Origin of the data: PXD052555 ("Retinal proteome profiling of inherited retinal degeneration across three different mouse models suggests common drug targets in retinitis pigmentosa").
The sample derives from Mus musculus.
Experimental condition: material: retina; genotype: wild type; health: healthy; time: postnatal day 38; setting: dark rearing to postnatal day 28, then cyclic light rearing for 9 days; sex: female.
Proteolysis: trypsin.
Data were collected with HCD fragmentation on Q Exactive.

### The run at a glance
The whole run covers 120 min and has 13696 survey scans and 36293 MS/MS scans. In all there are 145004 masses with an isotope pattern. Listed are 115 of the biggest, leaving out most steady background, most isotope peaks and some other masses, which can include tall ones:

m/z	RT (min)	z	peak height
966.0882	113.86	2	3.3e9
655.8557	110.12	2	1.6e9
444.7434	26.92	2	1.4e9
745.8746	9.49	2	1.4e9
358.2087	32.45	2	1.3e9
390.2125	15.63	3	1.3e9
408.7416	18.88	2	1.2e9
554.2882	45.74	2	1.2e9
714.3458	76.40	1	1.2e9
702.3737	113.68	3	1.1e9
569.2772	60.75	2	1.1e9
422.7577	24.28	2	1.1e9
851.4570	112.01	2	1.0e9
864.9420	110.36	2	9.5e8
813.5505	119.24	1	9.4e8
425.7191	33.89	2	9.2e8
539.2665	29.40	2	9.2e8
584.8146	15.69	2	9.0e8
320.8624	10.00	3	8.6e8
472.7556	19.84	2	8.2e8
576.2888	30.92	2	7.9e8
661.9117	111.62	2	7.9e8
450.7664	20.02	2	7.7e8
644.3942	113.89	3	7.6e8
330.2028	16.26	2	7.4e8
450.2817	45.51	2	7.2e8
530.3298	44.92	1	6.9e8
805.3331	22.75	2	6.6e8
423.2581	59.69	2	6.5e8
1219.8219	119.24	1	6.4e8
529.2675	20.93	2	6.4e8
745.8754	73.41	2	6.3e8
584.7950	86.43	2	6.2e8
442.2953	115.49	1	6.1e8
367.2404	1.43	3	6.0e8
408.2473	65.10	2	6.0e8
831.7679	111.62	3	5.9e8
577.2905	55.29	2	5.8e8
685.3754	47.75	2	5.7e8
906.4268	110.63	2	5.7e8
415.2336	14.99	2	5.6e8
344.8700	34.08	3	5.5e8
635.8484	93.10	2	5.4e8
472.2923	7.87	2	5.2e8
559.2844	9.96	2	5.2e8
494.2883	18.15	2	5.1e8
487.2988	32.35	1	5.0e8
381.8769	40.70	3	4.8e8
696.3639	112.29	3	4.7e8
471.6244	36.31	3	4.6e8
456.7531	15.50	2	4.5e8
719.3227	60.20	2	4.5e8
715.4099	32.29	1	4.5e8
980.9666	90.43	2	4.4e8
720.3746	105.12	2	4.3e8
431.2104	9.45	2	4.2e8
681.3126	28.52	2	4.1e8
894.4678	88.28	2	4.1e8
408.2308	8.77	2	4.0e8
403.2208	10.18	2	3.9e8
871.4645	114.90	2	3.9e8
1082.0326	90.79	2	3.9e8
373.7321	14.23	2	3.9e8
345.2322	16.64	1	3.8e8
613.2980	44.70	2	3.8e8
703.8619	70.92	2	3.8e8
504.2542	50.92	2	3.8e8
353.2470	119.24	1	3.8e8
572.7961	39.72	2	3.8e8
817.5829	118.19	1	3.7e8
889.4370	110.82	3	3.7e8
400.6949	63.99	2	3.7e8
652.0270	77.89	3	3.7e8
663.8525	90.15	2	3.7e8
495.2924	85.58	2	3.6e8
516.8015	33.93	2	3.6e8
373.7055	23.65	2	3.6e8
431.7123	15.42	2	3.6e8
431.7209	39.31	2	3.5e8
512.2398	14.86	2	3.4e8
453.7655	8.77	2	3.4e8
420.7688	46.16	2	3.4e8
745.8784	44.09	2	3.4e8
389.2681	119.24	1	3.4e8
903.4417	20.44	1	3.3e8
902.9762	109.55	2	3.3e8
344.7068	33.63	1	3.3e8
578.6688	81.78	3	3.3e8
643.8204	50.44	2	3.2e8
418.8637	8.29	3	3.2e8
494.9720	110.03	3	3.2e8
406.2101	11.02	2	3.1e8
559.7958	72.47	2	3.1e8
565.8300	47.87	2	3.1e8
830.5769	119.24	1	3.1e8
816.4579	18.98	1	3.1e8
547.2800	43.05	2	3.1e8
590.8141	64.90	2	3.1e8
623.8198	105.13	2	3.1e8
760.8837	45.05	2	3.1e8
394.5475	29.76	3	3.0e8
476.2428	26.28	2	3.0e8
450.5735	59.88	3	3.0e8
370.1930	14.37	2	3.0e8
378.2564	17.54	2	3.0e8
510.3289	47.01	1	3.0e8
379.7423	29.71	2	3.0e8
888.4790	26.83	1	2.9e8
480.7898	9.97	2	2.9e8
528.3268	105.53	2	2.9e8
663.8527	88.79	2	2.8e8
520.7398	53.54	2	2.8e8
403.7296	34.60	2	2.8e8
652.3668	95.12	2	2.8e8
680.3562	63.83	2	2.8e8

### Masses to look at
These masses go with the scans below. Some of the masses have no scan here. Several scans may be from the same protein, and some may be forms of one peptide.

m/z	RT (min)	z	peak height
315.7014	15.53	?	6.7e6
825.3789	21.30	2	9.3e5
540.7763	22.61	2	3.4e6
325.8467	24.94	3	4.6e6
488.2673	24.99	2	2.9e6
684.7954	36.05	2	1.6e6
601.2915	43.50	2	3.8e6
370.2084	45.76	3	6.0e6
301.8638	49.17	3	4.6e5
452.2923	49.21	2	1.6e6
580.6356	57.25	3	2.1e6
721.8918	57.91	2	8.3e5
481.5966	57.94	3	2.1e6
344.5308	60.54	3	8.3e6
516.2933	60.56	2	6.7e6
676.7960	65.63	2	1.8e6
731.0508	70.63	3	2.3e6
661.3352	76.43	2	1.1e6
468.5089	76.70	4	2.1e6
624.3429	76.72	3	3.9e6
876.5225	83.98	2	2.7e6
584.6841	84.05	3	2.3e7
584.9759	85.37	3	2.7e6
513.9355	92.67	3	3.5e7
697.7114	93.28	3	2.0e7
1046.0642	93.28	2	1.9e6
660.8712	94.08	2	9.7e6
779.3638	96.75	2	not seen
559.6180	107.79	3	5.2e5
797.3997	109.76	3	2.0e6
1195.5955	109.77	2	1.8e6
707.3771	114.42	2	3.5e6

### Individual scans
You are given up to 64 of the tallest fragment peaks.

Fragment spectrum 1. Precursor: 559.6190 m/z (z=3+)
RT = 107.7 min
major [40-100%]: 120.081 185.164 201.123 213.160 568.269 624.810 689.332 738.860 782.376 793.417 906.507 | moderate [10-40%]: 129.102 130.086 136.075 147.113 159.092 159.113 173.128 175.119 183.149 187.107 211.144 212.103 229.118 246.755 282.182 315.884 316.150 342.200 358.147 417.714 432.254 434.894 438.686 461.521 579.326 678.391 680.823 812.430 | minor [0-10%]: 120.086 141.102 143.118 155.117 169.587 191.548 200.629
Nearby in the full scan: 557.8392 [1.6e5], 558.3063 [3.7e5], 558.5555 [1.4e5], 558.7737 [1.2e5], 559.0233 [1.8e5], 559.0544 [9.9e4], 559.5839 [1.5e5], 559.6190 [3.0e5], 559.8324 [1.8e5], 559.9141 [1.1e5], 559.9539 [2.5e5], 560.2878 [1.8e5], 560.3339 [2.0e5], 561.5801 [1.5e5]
Assignments:
175.119 y1
417.714 y6++
568.269 y8++
624.810 y9++
689.332 y10++
738.860 y11++
782.376 y12++
201.123 b2
680.823 y10-NH3++
282.182 b3-H2O
173.128 a2
159.113 int(SV-CO)
187.107 int(SV)
229.118 int(VE)
316.150 int(SVE)
342.200 int(VEI)
159.092 imm W
Likeliest peptide: LSVEIWDWDRTTR (99%)
Source protein: Protein kinase C alpha type (Prkca, P20444)

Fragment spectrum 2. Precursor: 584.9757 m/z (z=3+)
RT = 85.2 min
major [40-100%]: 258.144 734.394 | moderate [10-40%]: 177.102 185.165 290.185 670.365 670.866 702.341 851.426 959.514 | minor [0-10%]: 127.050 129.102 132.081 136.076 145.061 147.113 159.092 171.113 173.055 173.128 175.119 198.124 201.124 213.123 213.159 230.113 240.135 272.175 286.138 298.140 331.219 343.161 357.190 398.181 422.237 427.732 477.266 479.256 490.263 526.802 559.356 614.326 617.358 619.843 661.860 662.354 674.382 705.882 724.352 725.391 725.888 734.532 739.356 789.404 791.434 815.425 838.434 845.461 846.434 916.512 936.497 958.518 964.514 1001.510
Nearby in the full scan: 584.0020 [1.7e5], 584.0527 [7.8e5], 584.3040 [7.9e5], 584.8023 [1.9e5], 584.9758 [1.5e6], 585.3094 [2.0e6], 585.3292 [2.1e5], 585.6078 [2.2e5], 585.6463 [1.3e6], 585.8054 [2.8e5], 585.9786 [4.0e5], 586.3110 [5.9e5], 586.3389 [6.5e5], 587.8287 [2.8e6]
Assignments:
175.119 y1
331.219 y2
427.732 y7++
477.266 y8++
526.802 y9++
619.843 y10++
670.365 y11++
705.882 y12++
734.394 y13++
173.055 b1
286.138 b2
343.161 b3
724.352 y6-NH3
936.497 y8-NH3
725.391 y13-H2O++
145.061 a1
258.144 a2
171.113 int(LG)
185.165 int(VL-CO)
213.159 int(VL)
230.113 int(GAT)
159.092 imm W
670.866 y11++ isotope
725.888 y13-H2O++ isotope
Likeliest peptide: (cam)-DLGATWVVLGHSERR (70%); D(cam)LGATWVVLGHSERR (15%)
The doubt is over which residue is modified.
Source protein: Triosephosphate isomerase (Tpi1, P17751)

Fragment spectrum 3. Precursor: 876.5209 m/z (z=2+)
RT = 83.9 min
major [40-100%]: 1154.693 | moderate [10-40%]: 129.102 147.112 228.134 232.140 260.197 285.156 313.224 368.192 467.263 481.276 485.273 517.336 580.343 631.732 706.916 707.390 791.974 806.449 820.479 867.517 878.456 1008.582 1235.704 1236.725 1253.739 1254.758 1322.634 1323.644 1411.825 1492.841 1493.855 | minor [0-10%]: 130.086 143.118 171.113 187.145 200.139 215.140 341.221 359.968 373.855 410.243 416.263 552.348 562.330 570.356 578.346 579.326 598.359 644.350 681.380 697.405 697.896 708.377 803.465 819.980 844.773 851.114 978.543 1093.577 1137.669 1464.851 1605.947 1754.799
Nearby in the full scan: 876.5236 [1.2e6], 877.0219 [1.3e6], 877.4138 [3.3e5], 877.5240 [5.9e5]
Assignments:
147.112 y1
260.197 y2
517.336 y5
1154.693 y11
1253.739 y12
1411.825 y14
819.980 y17++
171.113 b2
228.134 b3
341.221 b4
598.359 b7
1235.704 b13
697.405 b15++
1492.841 b16
1605.947 b17
803.465 b17++
129.102 y1-H2O
130.086 y1-NH3
1137.669 y11-NH3
1236.725 y12-NH3
697.896 y14-NH3++
481.276 b6-H2O
580.343 b7-H2O
143.118 a2
200.139 a3
313.224 a4
1464.851 a16
867.517 precursor-H2O++
285.156 int(GGIG)
820.479 y17++ isotope
1493.855 b16 isotope
Likeliest peptide: IGGIGTVPVGRVETGVLK (99%)
Source protein: Elongation factor 1-alpha 1 (Eef1a1, P10126)

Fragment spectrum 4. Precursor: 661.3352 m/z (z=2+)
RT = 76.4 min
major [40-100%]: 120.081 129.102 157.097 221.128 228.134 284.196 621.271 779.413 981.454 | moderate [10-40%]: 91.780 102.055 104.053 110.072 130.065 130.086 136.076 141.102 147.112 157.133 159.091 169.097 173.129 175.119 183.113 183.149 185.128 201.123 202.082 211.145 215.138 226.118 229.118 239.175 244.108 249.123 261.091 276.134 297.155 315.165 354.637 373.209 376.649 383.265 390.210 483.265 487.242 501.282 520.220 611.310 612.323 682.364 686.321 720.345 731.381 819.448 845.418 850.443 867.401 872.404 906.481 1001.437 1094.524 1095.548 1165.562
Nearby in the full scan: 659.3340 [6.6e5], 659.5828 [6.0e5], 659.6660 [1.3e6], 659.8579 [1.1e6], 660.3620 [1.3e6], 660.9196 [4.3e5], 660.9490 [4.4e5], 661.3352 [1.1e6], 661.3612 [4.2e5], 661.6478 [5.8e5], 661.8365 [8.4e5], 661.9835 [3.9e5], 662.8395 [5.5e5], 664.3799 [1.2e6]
Assignments:
147.112 y1
520.220 y4
621.271 y5
720.345 y6
867.401 y7
981.454 y8
1094.524 y9
1165.562 y10
157.097 b2
228.134 b3
130.086 y1-NH3
129.102 a2
284.196 int(VAI)
102.055 imm E
120.081 imm F
Likeliest peptide: GVAINFVTEEDK (99%)
Source protein: Eukaryotic initiation factor 4A-II (Eif4a2, P10630)
Apparently also in the isolation window: HAAYSVGWEMAPAGAPGPGR [z=3] - y1 175.119, y5 483.265, y8 682.364, b7 686.321, y9 779.413, b8 872.404

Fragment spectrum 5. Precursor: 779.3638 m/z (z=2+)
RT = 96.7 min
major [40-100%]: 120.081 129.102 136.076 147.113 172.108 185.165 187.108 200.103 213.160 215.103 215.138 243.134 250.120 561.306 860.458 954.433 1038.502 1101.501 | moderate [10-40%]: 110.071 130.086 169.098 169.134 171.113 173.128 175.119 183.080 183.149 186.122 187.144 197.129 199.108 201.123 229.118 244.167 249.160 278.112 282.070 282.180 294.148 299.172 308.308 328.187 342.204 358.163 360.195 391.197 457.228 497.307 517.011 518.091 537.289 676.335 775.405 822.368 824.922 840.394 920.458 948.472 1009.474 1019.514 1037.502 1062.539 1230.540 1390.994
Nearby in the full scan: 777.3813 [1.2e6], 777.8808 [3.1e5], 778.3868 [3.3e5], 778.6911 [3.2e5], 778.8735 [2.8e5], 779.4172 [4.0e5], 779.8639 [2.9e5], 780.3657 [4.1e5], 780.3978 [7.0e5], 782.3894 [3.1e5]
Assignments:
147.113 y1
294.148 y2
561.306 y5
676.335 y6
954.433 y8
1101.501 y9
1230.540 y10
215.103 b2
328.187 b3
457.228 b4
129.102 y1-H2O
130.086 y1-NH3
497.307 y5-CH4SO
775.405 y7-CH4SO
822.368 y7-NH3
1037.502 y9-CH4SO
187.108 a2
358.163 int(DIE)
120.081 imm F
136.076 imm Y
1038.502 y9-CH4SO isotope
Likeliest peptide: VDIEFDYDGPLM(ox)K (99%)
Source protein: 4-aminobutyrate aminotransferase, mitochondrial (Abat, P61922)

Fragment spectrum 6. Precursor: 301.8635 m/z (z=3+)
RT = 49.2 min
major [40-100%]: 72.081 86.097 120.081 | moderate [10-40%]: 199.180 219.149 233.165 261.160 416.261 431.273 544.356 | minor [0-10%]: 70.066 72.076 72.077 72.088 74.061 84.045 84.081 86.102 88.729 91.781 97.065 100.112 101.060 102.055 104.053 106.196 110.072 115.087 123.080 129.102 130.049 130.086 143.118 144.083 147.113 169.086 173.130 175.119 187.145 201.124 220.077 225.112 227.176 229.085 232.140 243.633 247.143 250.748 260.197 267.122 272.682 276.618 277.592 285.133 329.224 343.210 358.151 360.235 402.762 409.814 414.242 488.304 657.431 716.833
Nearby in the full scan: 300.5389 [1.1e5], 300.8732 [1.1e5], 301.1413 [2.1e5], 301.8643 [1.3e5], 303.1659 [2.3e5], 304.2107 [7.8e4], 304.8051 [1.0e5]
Assignments:
147.113 y1
74.061 y1++
431.273 y4
272.682 y5++
657.431 y6
329.224 y6++
402.762 y7++
247.143 b2
360.235 b3
544.356 b5
129.102 y1-H2O
130.086 y1-NH3
343.210 y3-NH3
414.242 y4-NH3
219.149 a2
199.180 int(LL-CO)
227.176 int(LL)
233.165 int(FL-CO)
261.160 int(FL)
72.081 imm V
84.081 imm K-NH3
86.097 imm L/I
120.081 imm F
Likeliest peptide: VFLLAGRK (99%)
Source protein: Tubby-related protein 1 (Tulp1, Q9Z273) (or a close relative)

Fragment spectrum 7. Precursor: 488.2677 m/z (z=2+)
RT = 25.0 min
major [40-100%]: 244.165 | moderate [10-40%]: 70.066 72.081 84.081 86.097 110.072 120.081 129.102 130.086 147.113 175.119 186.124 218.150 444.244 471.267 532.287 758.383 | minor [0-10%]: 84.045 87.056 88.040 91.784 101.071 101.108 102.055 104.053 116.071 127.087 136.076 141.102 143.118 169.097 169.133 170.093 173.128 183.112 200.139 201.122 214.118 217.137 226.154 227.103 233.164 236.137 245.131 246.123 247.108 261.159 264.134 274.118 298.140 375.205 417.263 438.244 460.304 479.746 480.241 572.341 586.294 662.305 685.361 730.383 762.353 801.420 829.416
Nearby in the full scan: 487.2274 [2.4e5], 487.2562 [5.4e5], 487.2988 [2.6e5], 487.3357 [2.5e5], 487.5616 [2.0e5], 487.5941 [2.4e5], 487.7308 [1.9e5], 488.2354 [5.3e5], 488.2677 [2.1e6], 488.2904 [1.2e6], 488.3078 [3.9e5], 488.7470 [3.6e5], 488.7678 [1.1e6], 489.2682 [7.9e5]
Assignments:
147.113 y1
218.150 y2
444.244 y4
261.159 b2
417.263 b3
532.287 b4
758.383 b6
829.416 b7
129.102 y1-H2O
130.086 y1-NH3
200.139 y2-H2O
201.122 y2-NH3
233.164 a2
730.383 a6
801.420 a7
298.140 int(PEA)
70.066 imm P
84.045 imm E-H2O
84.081 imm K-NH3
86.097 imm L/I
88.040 imm D
101.108 imm K
102.055 imm E
120.081 imm F
Likeliest peptide: FLRDPEAK (99%)
Source protein: Tubby-related protein 1 (Tulp1, Q9Z273)

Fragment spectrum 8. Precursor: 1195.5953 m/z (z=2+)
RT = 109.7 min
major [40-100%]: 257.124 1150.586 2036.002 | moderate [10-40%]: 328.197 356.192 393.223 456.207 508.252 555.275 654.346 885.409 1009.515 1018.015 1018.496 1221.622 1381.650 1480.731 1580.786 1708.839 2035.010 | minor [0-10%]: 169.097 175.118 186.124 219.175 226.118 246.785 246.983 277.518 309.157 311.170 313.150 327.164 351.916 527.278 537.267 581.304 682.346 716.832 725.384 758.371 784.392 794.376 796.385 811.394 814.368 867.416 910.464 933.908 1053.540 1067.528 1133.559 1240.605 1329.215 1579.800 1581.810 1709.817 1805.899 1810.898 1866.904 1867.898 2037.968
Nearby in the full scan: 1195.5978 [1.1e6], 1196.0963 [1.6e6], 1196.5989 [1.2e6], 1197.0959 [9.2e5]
Assignments:
175.118 y1
393.223 y3
508.252 y4
784.392 y6
1053.540 y9
1150.586 y10
1221.622 y11
1381.650 y12
1480.731 y13
1579.800 y14
1708.839 y15
1866.904 y17
2035.010 y19
1018.015 y19++
1067.528 y20++
257.124 b3
356.192 b4
581.304 b7
682.346 b8
811.394 b9
910.464 b10
1009.515 b11
1240.605 b13
1133.559 y10-NH3
794.376 b9-NH3
328.197 a4
169.097 int(PA)
226.118 int(PAG)
311.170 int(NVP)
327.164 int(PAGT)
456.207 int(PAGTE)
555.275 int(PAGTEV)
1867.898 y17 isotope
2036.002 y19 isotope
Likeliest peptide: AANVPAGTEVVC(cam)APPTAYIDFAR (99%)
Source protein: Triosephosphate isomerase (Tpi1, P17751)

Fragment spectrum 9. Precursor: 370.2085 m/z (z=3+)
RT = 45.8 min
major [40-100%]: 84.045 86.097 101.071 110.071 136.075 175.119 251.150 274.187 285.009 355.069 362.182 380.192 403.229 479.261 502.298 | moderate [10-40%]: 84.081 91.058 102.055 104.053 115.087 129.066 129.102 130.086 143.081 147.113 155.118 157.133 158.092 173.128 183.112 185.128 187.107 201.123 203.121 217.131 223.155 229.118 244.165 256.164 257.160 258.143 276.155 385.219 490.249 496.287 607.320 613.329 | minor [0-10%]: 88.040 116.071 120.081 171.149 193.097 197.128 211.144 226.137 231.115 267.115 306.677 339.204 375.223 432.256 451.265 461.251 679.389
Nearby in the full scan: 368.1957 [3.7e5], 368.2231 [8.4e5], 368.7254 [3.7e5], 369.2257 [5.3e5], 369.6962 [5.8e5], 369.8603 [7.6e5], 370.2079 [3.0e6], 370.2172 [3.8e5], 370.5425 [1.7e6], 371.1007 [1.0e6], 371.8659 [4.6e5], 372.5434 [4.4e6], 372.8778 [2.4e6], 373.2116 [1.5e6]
Assignments:
175.119 y1
274.187 y2
403.229 y3
502.298 y4
251.150 b2
380.192 b3
479.261 b4
607.320 b5
158.092 y1-NH3
257.160 y2-NH3
385.219 y3-H2O
613.329 y5-NH3
306.677 y5-H2O++
362.182 b3-H2O
461.251 b4-H2O
223.155 a2
451.265 a4
201.123 int(EV-CO)
229.118 int(EV)
84.045 imm E-H2O
86.097 imm L/I
101.071 imm Q
102.055 imm E
110.071 imm H
Likeliest peptide: HLEVQVEVR (99%)
Source protein: Band 4.1-like protein 2 (Epb41l2, O70318)

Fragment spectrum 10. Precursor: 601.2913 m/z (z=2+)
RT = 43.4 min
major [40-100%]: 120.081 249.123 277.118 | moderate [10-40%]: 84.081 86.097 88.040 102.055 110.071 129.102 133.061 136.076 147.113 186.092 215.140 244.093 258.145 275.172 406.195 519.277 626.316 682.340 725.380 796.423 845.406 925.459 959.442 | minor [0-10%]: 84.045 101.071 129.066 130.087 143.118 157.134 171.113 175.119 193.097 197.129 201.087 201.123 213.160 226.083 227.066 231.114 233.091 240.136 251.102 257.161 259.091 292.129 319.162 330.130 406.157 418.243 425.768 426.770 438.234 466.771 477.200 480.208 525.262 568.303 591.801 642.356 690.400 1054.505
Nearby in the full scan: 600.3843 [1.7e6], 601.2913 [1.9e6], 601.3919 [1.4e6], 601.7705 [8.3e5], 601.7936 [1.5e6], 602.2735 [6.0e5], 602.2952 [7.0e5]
Assignments:
147.113 y1
275.172 y2
438.234 y3
525.262 y4
626.316 y5
725.380 y6
796.423 y7
925.459 y8
1054.505 y9
277.118 b2
406.157 b3
477.200 b4
129.102 y1-H2O
130.087 y1-NH3
257.161 y2-H2O
258.145 y2-NH3
249.123 a2
143.118 int(AV-CO)
171.113 int(AV)
201.087 int(EA)
201.123 int(VT)
233.091 int(SY-H2O)
251.102 int(SY)
259.091 int(EE)
292.129 int(YQ)
330.130 int(EEA)
480.208 int(TSYQ)
84.045 imm E-H2O
84.081 imm K-NH3
101.071 imm Q
102.055 imm E
120.081 imm F
136.076 imm Y
Likeliest peptide: FEEAVTSYQK (99%)
Source protein: Small glutamine-rich tetratricopeptide repeat-containing protein beta (Sgtb, Q8VD33)
Apparently also in the isolation window: DQNYYLSGDK [z=2] - b2 244.093, y3 319.162, y4 406.195, y5 519.277, y6 682.340, y7 845.406, y8 959.442

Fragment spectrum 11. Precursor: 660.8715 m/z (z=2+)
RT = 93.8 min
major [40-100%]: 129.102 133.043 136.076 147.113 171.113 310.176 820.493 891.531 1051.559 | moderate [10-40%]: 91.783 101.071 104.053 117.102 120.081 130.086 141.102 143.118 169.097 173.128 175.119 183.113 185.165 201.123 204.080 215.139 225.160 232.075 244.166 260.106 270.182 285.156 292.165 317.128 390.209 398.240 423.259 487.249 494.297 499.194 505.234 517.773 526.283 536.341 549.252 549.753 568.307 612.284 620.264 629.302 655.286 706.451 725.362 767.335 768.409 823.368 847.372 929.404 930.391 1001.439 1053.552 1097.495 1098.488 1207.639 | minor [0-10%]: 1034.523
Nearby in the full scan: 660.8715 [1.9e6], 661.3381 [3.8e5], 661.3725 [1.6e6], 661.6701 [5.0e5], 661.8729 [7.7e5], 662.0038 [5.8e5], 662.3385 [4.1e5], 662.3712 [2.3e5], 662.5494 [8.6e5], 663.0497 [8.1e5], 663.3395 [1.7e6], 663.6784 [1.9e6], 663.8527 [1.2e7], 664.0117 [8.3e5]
Assignments:
147.113 y1
310.176 y2
423.259 y3
536.341 y4
706.451 y6
820.493 y7
891.531 y8
1051.559 y9
526.283 y9++
1207.639 y11
171.113 b2
270.182 b3
129.102 y1-H2O
130.086 y1-NH3
292.165 y2-H2O
1034.523 y9-NH3
517.773 y9-NH3++
655.286 b7-NH3
143.118 a2
204.080 int(C(cam)A-CO)
232.075 int(C(cam)A)
260.106 int(VC(cam))
285.156 int(NGL)
317.128 int(GVC(cam))
398.240 int(NGLL)
133.043 imm C(cam)
136.076 imm Y
Likeliest peptide: LGVC(cam)ANGLLIYK (99%)
Source protein: Band 4.1-like protein 2 (Epb41l2, O70318)
Apparently also in the isolation window: TVTNAVVTVPAYFNDSQR [z=3] - y1 175.119, b2 201.123, y3 390.209, b5 487.249, y4 505.234, y7 929.404, y9 1097.495

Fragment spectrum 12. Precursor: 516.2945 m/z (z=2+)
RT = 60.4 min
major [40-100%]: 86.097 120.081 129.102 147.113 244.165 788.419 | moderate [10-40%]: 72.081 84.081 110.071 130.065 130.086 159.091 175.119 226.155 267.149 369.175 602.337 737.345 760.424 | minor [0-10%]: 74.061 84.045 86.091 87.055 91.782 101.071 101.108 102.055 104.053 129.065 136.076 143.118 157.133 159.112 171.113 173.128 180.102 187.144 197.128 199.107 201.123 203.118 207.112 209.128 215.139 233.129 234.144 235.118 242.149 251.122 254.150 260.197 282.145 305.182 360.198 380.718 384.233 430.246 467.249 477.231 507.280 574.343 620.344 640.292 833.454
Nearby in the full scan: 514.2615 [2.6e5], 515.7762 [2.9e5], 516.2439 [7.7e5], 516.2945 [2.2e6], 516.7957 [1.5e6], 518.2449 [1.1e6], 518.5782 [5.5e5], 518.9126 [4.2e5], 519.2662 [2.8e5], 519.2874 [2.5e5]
Assignments:
147.113 y1
244.165 y2
430.246 y3
384.233 b3
602.337 b5
788.419 b6
129.102 y1-H2O
130.086 y1-NH3
226.155 y2-H2O
574.343 a5
760.424 a6
507.280 precursor-H2O++
84.081 imm K-NH3
86.097 imm L/I
87.055 imm N
101.108 imm K
120.081 imm F
159.091 imm W
Likeliest peptide: INRFAWPK (95%)
Source protein: Band 4.1-like protein 2 (Epb41l2, O70318) (or a close relative)

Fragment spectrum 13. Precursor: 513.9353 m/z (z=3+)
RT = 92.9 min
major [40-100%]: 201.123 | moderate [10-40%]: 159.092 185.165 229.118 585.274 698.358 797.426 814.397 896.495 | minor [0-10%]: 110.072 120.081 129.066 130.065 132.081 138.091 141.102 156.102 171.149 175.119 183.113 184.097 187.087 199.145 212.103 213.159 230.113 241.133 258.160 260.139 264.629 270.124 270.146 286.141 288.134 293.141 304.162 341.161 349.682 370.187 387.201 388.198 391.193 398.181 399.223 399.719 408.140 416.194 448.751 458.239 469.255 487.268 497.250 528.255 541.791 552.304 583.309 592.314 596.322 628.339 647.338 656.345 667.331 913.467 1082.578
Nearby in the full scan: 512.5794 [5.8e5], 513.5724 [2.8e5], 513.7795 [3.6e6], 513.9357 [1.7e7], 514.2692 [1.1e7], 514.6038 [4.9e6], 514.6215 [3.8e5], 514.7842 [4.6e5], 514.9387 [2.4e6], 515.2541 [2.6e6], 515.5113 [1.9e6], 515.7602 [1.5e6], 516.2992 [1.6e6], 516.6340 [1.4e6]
Assignments:
175.119 y1
304.162 y2
391.193 y3
528.255 y4
264.629 y4++
585.274 y5
293.141 y5++
698.358 y6
349.682 y6++
797.426 y7
896.495 y8
448.751 y8++
1082.578 y9
541.791 y9++
592.314 y10++
656.345 y12++
229.118 b2
286.141 b3
583.309 y10-H2O++
647.338 y12-H2O++
201.123 a2
129.066 int(GA)
171.149 int(VV-CO)
185.165 int(VL-CO)
199.145 int(VV)
212.103 int(GAT-H2O)
213.159 int(VL)
230.113 int(GAT)
260.139 int(TW-CO)
270.124 int(TW-H2O)
288.134 int(TW)
387.201 int(TWV)
416.194 int(GATW)
458.239 int(ATWV)
110.072 imm H
159.092 imm W
Likeliest peptide: DLGATWVVLGHSER (99%)
Source protein: Triosephosphate isomerase (Tpi1, P17751)

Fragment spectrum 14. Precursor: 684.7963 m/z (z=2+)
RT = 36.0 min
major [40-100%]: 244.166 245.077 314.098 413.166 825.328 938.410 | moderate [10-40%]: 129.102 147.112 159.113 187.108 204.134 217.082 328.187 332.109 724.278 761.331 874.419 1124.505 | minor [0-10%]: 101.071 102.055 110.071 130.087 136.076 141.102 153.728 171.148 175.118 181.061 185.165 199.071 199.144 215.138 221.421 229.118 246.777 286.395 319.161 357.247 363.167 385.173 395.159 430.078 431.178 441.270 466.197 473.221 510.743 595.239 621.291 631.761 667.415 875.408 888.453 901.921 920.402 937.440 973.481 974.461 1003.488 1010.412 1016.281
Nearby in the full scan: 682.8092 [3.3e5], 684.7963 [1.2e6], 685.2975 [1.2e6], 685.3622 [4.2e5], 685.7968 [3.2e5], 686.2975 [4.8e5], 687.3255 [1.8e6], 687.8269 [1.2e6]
Assignments:
147.112 y1
204.134 y2
319.161 y3
466.197 y4
595.239 y5
724.278 y6
825.328 y7
413.166 y7++
938.410 y8
1124.505 y10
245.077 b2
332.109 b3
431.178 b4
129.102 y1-H2O
130.087 y1-NH3
187.108 y2-NH3
761.331 y7-CH4SO
874.419 y8-CH4SO
920.402 y8-H2O
973.481 y9-CH4SO
314.098 b3-H2O
217.082 a2
215.138 int(IT)
473.221 int(ITEE)
102.055 imm E
Likeliest peptide: DESVITEEM(ox)N(deam)GK (99%)
Source protein: Band 4.1-like protein 2 (Epb41l2, O70318)

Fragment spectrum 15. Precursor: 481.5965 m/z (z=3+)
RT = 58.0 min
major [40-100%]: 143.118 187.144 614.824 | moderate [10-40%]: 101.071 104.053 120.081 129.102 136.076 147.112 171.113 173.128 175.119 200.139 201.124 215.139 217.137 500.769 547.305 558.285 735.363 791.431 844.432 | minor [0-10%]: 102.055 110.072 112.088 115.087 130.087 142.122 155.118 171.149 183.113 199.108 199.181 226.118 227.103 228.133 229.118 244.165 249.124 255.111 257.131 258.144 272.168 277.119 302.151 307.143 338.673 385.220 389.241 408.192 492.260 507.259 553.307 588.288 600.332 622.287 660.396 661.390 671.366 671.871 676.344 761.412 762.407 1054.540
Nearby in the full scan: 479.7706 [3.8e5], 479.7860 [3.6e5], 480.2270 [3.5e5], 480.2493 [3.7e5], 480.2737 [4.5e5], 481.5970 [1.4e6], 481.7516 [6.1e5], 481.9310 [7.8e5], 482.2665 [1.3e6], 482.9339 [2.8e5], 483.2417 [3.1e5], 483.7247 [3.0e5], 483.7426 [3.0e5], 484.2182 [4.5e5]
Assignments:
175.119 y1
226.118 y3++
676.344 y5
338.673 y5++
844.432 y7
500.769 y8++
558.285 y9++
614.824 y10++
671.366 y11++
215.139 b2
492.260 y8-NH3++
187.144 a2
201.124 int(ID-CO)
229.118 int(ID)
249.124 int(FE-CO)
277.119 int(FE)
385.220 int(IDR)
101.071 imm Q
102.055 imm E
112.088 imm R-NH3
120.081 imm F
671.871 y11++ isotope
Likeliest peptide: TLIDRPAPQFER (99%)
Source protein: Band 4.1-like protein 2 (Epb41l2, O70318)

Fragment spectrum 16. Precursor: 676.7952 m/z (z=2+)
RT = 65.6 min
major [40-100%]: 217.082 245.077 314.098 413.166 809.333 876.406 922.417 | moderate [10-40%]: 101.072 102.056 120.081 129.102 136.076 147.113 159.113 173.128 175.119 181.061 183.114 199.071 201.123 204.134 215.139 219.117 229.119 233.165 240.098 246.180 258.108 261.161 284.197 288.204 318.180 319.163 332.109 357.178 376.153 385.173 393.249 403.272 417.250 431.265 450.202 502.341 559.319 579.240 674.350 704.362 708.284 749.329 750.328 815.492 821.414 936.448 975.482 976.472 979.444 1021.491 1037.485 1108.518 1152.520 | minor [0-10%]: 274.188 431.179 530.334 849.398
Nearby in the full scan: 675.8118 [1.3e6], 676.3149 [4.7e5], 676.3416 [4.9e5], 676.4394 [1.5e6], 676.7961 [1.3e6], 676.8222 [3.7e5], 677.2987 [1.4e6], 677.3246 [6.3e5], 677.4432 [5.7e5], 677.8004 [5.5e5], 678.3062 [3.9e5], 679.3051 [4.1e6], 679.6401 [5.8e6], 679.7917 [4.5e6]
Compared with scan 14, this peptide measures about 16.00 Da lighter. Shared peaks include that scan's b2, b3, b4, y1, y2 and y3. Shifted by that mass: that scan's y4 to 450.202, y5 to 579.240, y6 to 708.284, y7 to 809.333, y8 to 922.417.
Assignments:
147.113 y1
204.134 y2
319.163 y3
450.202 y4
579.240 y5
708.284 y6
809.333 y7
922.417 y8
1021.491 y9
1108.518 y10
245.077 b2
332.109 b3
431.179 b4
129.102 y1-H2O
314.098 b3-H2O
413.166 b4-H2O
217.082 a2
102.056 imm E
Likeliest peptide: DESVITEEMN(deam)GK (95%)
Source protein: Band 4.1-like protein 2 (Epb41l2, O70318)

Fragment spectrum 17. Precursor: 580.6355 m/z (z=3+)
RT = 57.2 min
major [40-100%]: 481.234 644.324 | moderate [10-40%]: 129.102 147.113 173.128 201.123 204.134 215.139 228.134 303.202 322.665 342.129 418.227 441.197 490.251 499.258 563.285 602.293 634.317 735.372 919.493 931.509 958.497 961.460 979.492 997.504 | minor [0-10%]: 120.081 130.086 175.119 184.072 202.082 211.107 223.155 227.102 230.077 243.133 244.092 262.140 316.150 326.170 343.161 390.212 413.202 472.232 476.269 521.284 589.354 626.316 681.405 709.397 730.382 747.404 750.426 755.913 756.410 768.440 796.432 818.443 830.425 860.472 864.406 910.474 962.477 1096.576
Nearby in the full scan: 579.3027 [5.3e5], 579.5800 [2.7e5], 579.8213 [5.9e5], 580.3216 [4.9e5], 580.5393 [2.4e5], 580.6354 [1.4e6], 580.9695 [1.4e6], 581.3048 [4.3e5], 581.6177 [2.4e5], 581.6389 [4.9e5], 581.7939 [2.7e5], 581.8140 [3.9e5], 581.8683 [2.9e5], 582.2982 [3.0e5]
Assignments:
147.113 y1
204.134 y2
303.202 y3
418.227 y4
644.324 y6
322.665 y6++
830.425 y8
755.913 y14++
230.077 b2
343.161 b3
499.258 b4
709.397 b6
796.432 b7
910.474 b8
997.504 b9
1096.576 b10
129.102 y1-H2O
130.086 y1-NH3
626.316 y6-H2O
747.404 y14-NH3++
979.492 b9-H2O
490.251 b9-H2O++
202.082 a2
681.405 a6
768.440 a7
227.102 int(PE)
326.170 int(VPE)
342.129 int(PED)
413.202 int(SVPE)
441.197 int(VPED)
756.410 y14++ isotope
Likeliest peptide: NDIRPLSNSVPEDVGK (99%)
Source protein: Small glutamine-rich tetratricopeptide repeat-containing protein beta (Sgtb, Q8VD33)
Apparently also in the isolation window: TVDLKPDWGK [z=2] - b2 201.123, b3 316.150, y3 390.212, y5 602.293, y6 730.382, y8 958.497

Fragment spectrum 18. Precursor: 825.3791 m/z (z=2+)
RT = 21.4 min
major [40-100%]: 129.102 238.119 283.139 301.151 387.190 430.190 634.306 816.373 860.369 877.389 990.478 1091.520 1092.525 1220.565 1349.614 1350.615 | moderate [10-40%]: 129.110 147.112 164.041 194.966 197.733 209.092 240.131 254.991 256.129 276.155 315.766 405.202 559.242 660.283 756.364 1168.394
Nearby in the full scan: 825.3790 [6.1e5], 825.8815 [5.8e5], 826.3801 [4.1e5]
Assignments:
147.112 y1
276.155 y2
405.202 y3
634.306 y5
877.389 y7
990.478 y8
1091.520 y9
1220.565 y10
1349.614 y11
301.151 b2
430.190 b3
559.242 b4
660.283 b5
387.190 b6++
129.102 y1-H2O
860.369 y7-NH3
283.139 b2-H2O
816.373 precursor-H2O++
1092.525 y9 isotope
1350.615 y11 isotope
Likeliest peptide: (cam)-DKEETIQDTQEEK (75%)
Source protein: Band 4.1-like protein 2 (Epb41l2, O70318), if the peptide is right

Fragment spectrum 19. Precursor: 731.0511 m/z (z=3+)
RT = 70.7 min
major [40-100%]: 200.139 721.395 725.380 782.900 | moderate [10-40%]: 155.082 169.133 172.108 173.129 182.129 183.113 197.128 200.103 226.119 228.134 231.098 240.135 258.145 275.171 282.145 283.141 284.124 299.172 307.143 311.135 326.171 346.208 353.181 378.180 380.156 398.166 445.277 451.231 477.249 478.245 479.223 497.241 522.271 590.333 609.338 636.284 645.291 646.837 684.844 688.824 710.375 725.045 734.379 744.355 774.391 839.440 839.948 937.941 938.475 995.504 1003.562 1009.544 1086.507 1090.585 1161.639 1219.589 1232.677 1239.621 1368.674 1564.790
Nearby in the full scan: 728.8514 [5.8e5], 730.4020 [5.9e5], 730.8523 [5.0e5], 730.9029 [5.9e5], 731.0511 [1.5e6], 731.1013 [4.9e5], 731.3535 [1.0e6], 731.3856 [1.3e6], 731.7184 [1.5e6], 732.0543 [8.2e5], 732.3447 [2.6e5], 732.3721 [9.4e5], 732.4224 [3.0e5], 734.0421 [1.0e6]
Assignments:
275.171 y2
346.208 y3
445.277 y4
1009.544 y9
1239.621 y11
1368.674 y12
684.844 y12++
734.379 y13++
1564.790 y14
782.900 y14++
839.440 y15++
200.103 b2
258.145 y2-NH3
774.391 y14-NH3++
311.135 b4-NH3
398.166 b5-NH3
497.241 b6-NH3
609.338 b7-H2O
172.108 a2
725.045 precursor-H2O+++
725.380 precursor-NH3+++
299.172 int(VAQ)
326.171 int(PVE)
839.948 y15++ isotope
Likeliest peptide: QAGASVLPVETEAQEHVVAQK (99%)
Source protein: Band 4.1-like protein 2 (Epb41l2, O70318)

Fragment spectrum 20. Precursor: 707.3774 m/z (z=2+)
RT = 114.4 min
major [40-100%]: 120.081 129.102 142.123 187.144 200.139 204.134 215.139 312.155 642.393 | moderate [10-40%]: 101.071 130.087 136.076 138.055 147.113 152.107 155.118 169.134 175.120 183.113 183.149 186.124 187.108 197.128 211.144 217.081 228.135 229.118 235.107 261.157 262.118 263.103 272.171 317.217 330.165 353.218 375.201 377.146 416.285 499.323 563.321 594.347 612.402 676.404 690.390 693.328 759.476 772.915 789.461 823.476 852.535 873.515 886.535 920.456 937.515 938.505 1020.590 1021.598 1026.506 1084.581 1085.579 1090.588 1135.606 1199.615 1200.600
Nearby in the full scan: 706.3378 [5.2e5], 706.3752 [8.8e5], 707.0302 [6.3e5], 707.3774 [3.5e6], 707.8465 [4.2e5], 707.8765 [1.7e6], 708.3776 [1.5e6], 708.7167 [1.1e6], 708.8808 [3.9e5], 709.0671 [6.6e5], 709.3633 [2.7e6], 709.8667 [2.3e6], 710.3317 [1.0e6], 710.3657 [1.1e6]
Assignments:
147.113 y1
204.134 y2
317.217 y3
416.285 y4
563.321 y5
676.404 y6
823.476 y7
937.515 y8
1084.581 y9
1199.615 y10
215.139 b2
330.165 b3
129.102 y1-H2O
130.087 y1-NH3
186.124 y2-H2O
187.108 y2-NH3
499.323 y5-CH4SO
759.476 y7-CH4SO
873.515 y8-CH4SO
1020.590 y9-CH4SO
1135.606 y10-CH4SO
197.128 b2-H2O
312.155 b3-H2O
187.144 a2
217.081 int(TD)
235.107 int(DF-CO)
262.118 int(FN)
263.103 int(DF)
375.201 int(NFL)
377.146 int(DFN)
120.081 imm F
1021.598 y9-CH4SO isotope
Likeliest peptide: LTDFNFLM(ox)VLGK (99%)
Source protein: Protein kinase C alpha type (Prkca, P20444) (or a close relative)

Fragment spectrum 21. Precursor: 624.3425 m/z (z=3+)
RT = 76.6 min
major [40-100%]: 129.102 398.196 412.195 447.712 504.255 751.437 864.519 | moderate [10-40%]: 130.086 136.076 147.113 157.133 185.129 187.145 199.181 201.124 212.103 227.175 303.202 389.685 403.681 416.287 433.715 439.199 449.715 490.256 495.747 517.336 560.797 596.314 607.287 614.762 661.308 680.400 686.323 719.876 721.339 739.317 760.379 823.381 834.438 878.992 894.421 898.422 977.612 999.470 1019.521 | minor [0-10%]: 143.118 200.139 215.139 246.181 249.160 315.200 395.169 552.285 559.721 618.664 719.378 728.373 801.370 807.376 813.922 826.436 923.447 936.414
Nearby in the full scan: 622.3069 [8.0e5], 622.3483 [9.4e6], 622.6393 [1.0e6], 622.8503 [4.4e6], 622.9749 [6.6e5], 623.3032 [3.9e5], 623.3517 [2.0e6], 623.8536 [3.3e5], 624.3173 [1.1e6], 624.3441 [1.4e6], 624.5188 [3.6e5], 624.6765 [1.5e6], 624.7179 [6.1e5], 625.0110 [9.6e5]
Assignments:
147.113 y1
246.181 y2
303.202 y3
416.287 y4
517.336 y5
680.400 y6
751.437 y7
864.519 y8
977.612 y9
878.992 y16++
686.323 b6
823.381 b7
412.195 b7++
894.421 b8
447.712 b8++
504.255 b9++
560.797 b10++
596.314 b11++
728.373 b13++
129.102 y1-H2O
130.086 y1-NH3
403.681 b7-NH3++
439.199 b8-NH3++
495.747 b9-NH3++
552.285 b10-NH3++
618.664 precursor-NH3+++
187.145 int(TL-CO)
199.181 int(LL-CO)
215.139 int(TL)
227.175 int(LL)
136.076 imm Y
Likeliest peptide: NGQTREHALLAYTLGVK (99%)
Source protein: Elongation factor 1-alpha 1 (Eef1a1, P10126) (or a close relative)
Apparently also in the isolation window: ALSDHHVYLEGTLLKPNMVTPGHAC(cam)TQK [z=5] - b2 185.129, y5 607.287, b6 661.308, b7 760.379, y7 801.370, y8 898.422, y9 999.470

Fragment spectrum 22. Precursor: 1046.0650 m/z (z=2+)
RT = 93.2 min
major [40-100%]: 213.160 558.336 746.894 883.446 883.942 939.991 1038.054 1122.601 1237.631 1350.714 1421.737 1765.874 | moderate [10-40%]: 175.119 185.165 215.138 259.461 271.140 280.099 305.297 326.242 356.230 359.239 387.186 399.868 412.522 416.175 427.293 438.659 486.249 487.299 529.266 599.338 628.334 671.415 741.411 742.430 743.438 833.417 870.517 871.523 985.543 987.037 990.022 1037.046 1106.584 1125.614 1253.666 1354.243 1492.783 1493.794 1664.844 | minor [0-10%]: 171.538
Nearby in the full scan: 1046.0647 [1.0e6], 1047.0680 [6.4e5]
Assignments:
175.119 y1
359.239 y3
487.299 y4
558.336 y5
671.415 y6
870.517 y8
985.543 y9
1122.601 y10
1237.631 y11
1350.714 y12
1421.737 y13
1492.783 y14
746.894 y14++
1664.844 y16
1765.874 y17
883.446 y17++
939.991 y18++
213.160 b2
326.242 b3
427.293 b4
599.338 b6
741.411 b8
1106.584 b11
185.165 a2
1037.046 precursor-H2O++
215.138 int(IT)
271.140 int(AQA)
387.186 int(ITGD)
883.942 y17++ isotope
1493.794 y14 isotope
Likeliest peptide: IVITGDAALDHDQALAQAIR (99%)
Source protein: Band 4.1-like protein 2 (Epb41l2, O70318)

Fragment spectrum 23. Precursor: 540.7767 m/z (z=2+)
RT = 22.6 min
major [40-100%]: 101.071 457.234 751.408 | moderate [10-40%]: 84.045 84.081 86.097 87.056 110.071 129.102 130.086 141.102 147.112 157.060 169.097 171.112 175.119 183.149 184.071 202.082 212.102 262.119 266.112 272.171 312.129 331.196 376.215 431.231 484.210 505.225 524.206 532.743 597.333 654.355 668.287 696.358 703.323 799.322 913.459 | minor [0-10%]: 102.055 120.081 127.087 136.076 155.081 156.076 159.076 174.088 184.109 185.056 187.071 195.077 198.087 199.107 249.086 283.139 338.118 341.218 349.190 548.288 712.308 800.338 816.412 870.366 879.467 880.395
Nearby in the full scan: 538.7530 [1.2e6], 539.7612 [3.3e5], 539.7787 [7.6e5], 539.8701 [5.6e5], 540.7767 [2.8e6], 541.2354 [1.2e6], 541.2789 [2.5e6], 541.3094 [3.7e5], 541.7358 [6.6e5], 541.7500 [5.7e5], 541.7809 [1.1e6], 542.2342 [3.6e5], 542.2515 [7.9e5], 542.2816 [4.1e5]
Assignments:
175.119 y1
597.333 y5
654.355 y6
751.408 y7
879.467 y8
202.082 b2
484.210 b5
431.231 y8-H2O++
184.071 b2-H2O
312.129 b3-H2O
87.056 a1
174.088 a2
283.139 int(QPG)
84.045 imm E-H2O
101.071 imm Q
102.055 imm E
Likeliest peptide: (cam)-GSQPGPPVER (65%)
Source protein: Band 4.1-like protein 2 (Epb41l2, O70318), if the peptide is right

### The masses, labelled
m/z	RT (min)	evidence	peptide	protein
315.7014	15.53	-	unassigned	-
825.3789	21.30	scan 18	(cam)-DKEETIQDTQEEK (uncertain)	Epb41l2, if the peptide is right
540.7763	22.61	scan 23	(cam)-GSQPGPPVER (uncertain)	Epb41l2, if the peptide is right
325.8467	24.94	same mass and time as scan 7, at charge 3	FLRDPEAK	Tulp1
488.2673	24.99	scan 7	FLRDPEAK	Tulp1
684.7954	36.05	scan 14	DESVITEEM(ox)N(deam)GK	Epb41l2
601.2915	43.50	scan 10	FEEAVTSYQK	Sgtb
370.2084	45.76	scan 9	HLEVQVEVR	Epb41l2
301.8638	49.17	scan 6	VFLLAGRK	Tulp1 (or a close relative)
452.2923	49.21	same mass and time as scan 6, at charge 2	VFLLAGRK	Tulp1 (or a close relative)
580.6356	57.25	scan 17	NDIRPLSNSVPEDVGK	Sgtb
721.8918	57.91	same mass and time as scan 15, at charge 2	TLIDRPAPQFER	Epb41l2
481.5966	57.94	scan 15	TLIDRPAPQFER	Epb41l2
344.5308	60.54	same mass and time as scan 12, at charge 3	INRFAWPK	Epb41l2 (or a close relative)
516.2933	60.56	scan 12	INRFAWPK	Epb41l2 (or a close relative)
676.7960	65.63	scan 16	DESVITEEMN(deam)GK	Epb41l2
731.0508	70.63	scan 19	QAGASVLPVETEAQEHVVAQK	Epb41l2
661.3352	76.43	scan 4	GVAINFVTEEDK	Eif4a2
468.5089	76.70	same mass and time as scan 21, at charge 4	NGQTREHALLAYTLGVK	Eef1a1 (or a close relative)
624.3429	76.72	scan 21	NGQTREHALLAYTLGVK	Eef1a1 (or a close relative)
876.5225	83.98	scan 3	IGGIGTVPVGRVETGVLK	Eef1a1
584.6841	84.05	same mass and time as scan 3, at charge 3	IGGIGTVPVGRVETGVLK	Eef1a1
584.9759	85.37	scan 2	(cam)-DLGATWVVLGHSERR (site uncertain)	Tpi1
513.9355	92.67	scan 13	DLGATWVVLGHSER	Tpi1
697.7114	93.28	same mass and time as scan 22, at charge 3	IVITGDAALDHDQALAQAIR	Epb41l2
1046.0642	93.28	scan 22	IVITGDAALDHDQALAQAIR	Epb41l2
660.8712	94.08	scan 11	LGVC(cam)ANGLLIYK	Epb41l2
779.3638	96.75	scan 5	VDIEFDYDGPLM(ox)K	Abat
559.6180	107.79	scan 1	LSVEIWDWDRTTR	Prkca
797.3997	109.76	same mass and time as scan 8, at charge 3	AANVPAGTEVVC(cam)APPTAYIDFAR	Tpi1
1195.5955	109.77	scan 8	AANVPAGTEVVC(cam)APPTAYIDFAR	Tpi1
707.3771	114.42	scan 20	LTDFNFLM(ox)VLGK	Prkca (or a close relative)

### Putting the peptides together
- Scans 1 and 20: 2 peptides of Protein kinase C alpha type (Prkca, P20444). These scans cover residues 240-252 and 336-347 of its 672 residues. 1 of the peptides could also come from a close relative.
- Scans 2, 8 and 13: 3 peptides of Triosephosphate isomerase (Tpi1, P17751). These scans cover residues 31-53 and 86-100 of its 249 residues.
- Scans 3 and 21: 2 peptides of Elongation factor 1-alpha 1 (Eef1a1, P10126). These scans cover residues 130-146 and 256-273 of its 462 residues. 1 of the peptides could also come from a close relative.
- Scans 6 and 7: 2 peptides of Tubby-related protein 1 (Tulp1, Q9Z273). These scans cover residues 86-93 and 335-342 of its 543 residues. 1 of the peptides could also come from a close relative.
- Scans 9, 11, 12, 14, 15, 16, 19 and 22: 7 peptides of Band 4.1-like protein 2 (Epb41l2, O70318). These scans cover residues 136-144, 414-425, 430-437, 523-534, 684-695, 785-805 and 941-960 of its 988 residues. 1 of the peptides could also come from a close relative. Scans 18 and 23 may belong here too.
- Scans 10 and 17: 2 peptides of Small glutamine-rich tetratricopeptide repeat-containing protein beta (Sgtb, Q8VD33). These scans cover residues 69-84 and 169-178 of its 304 residues.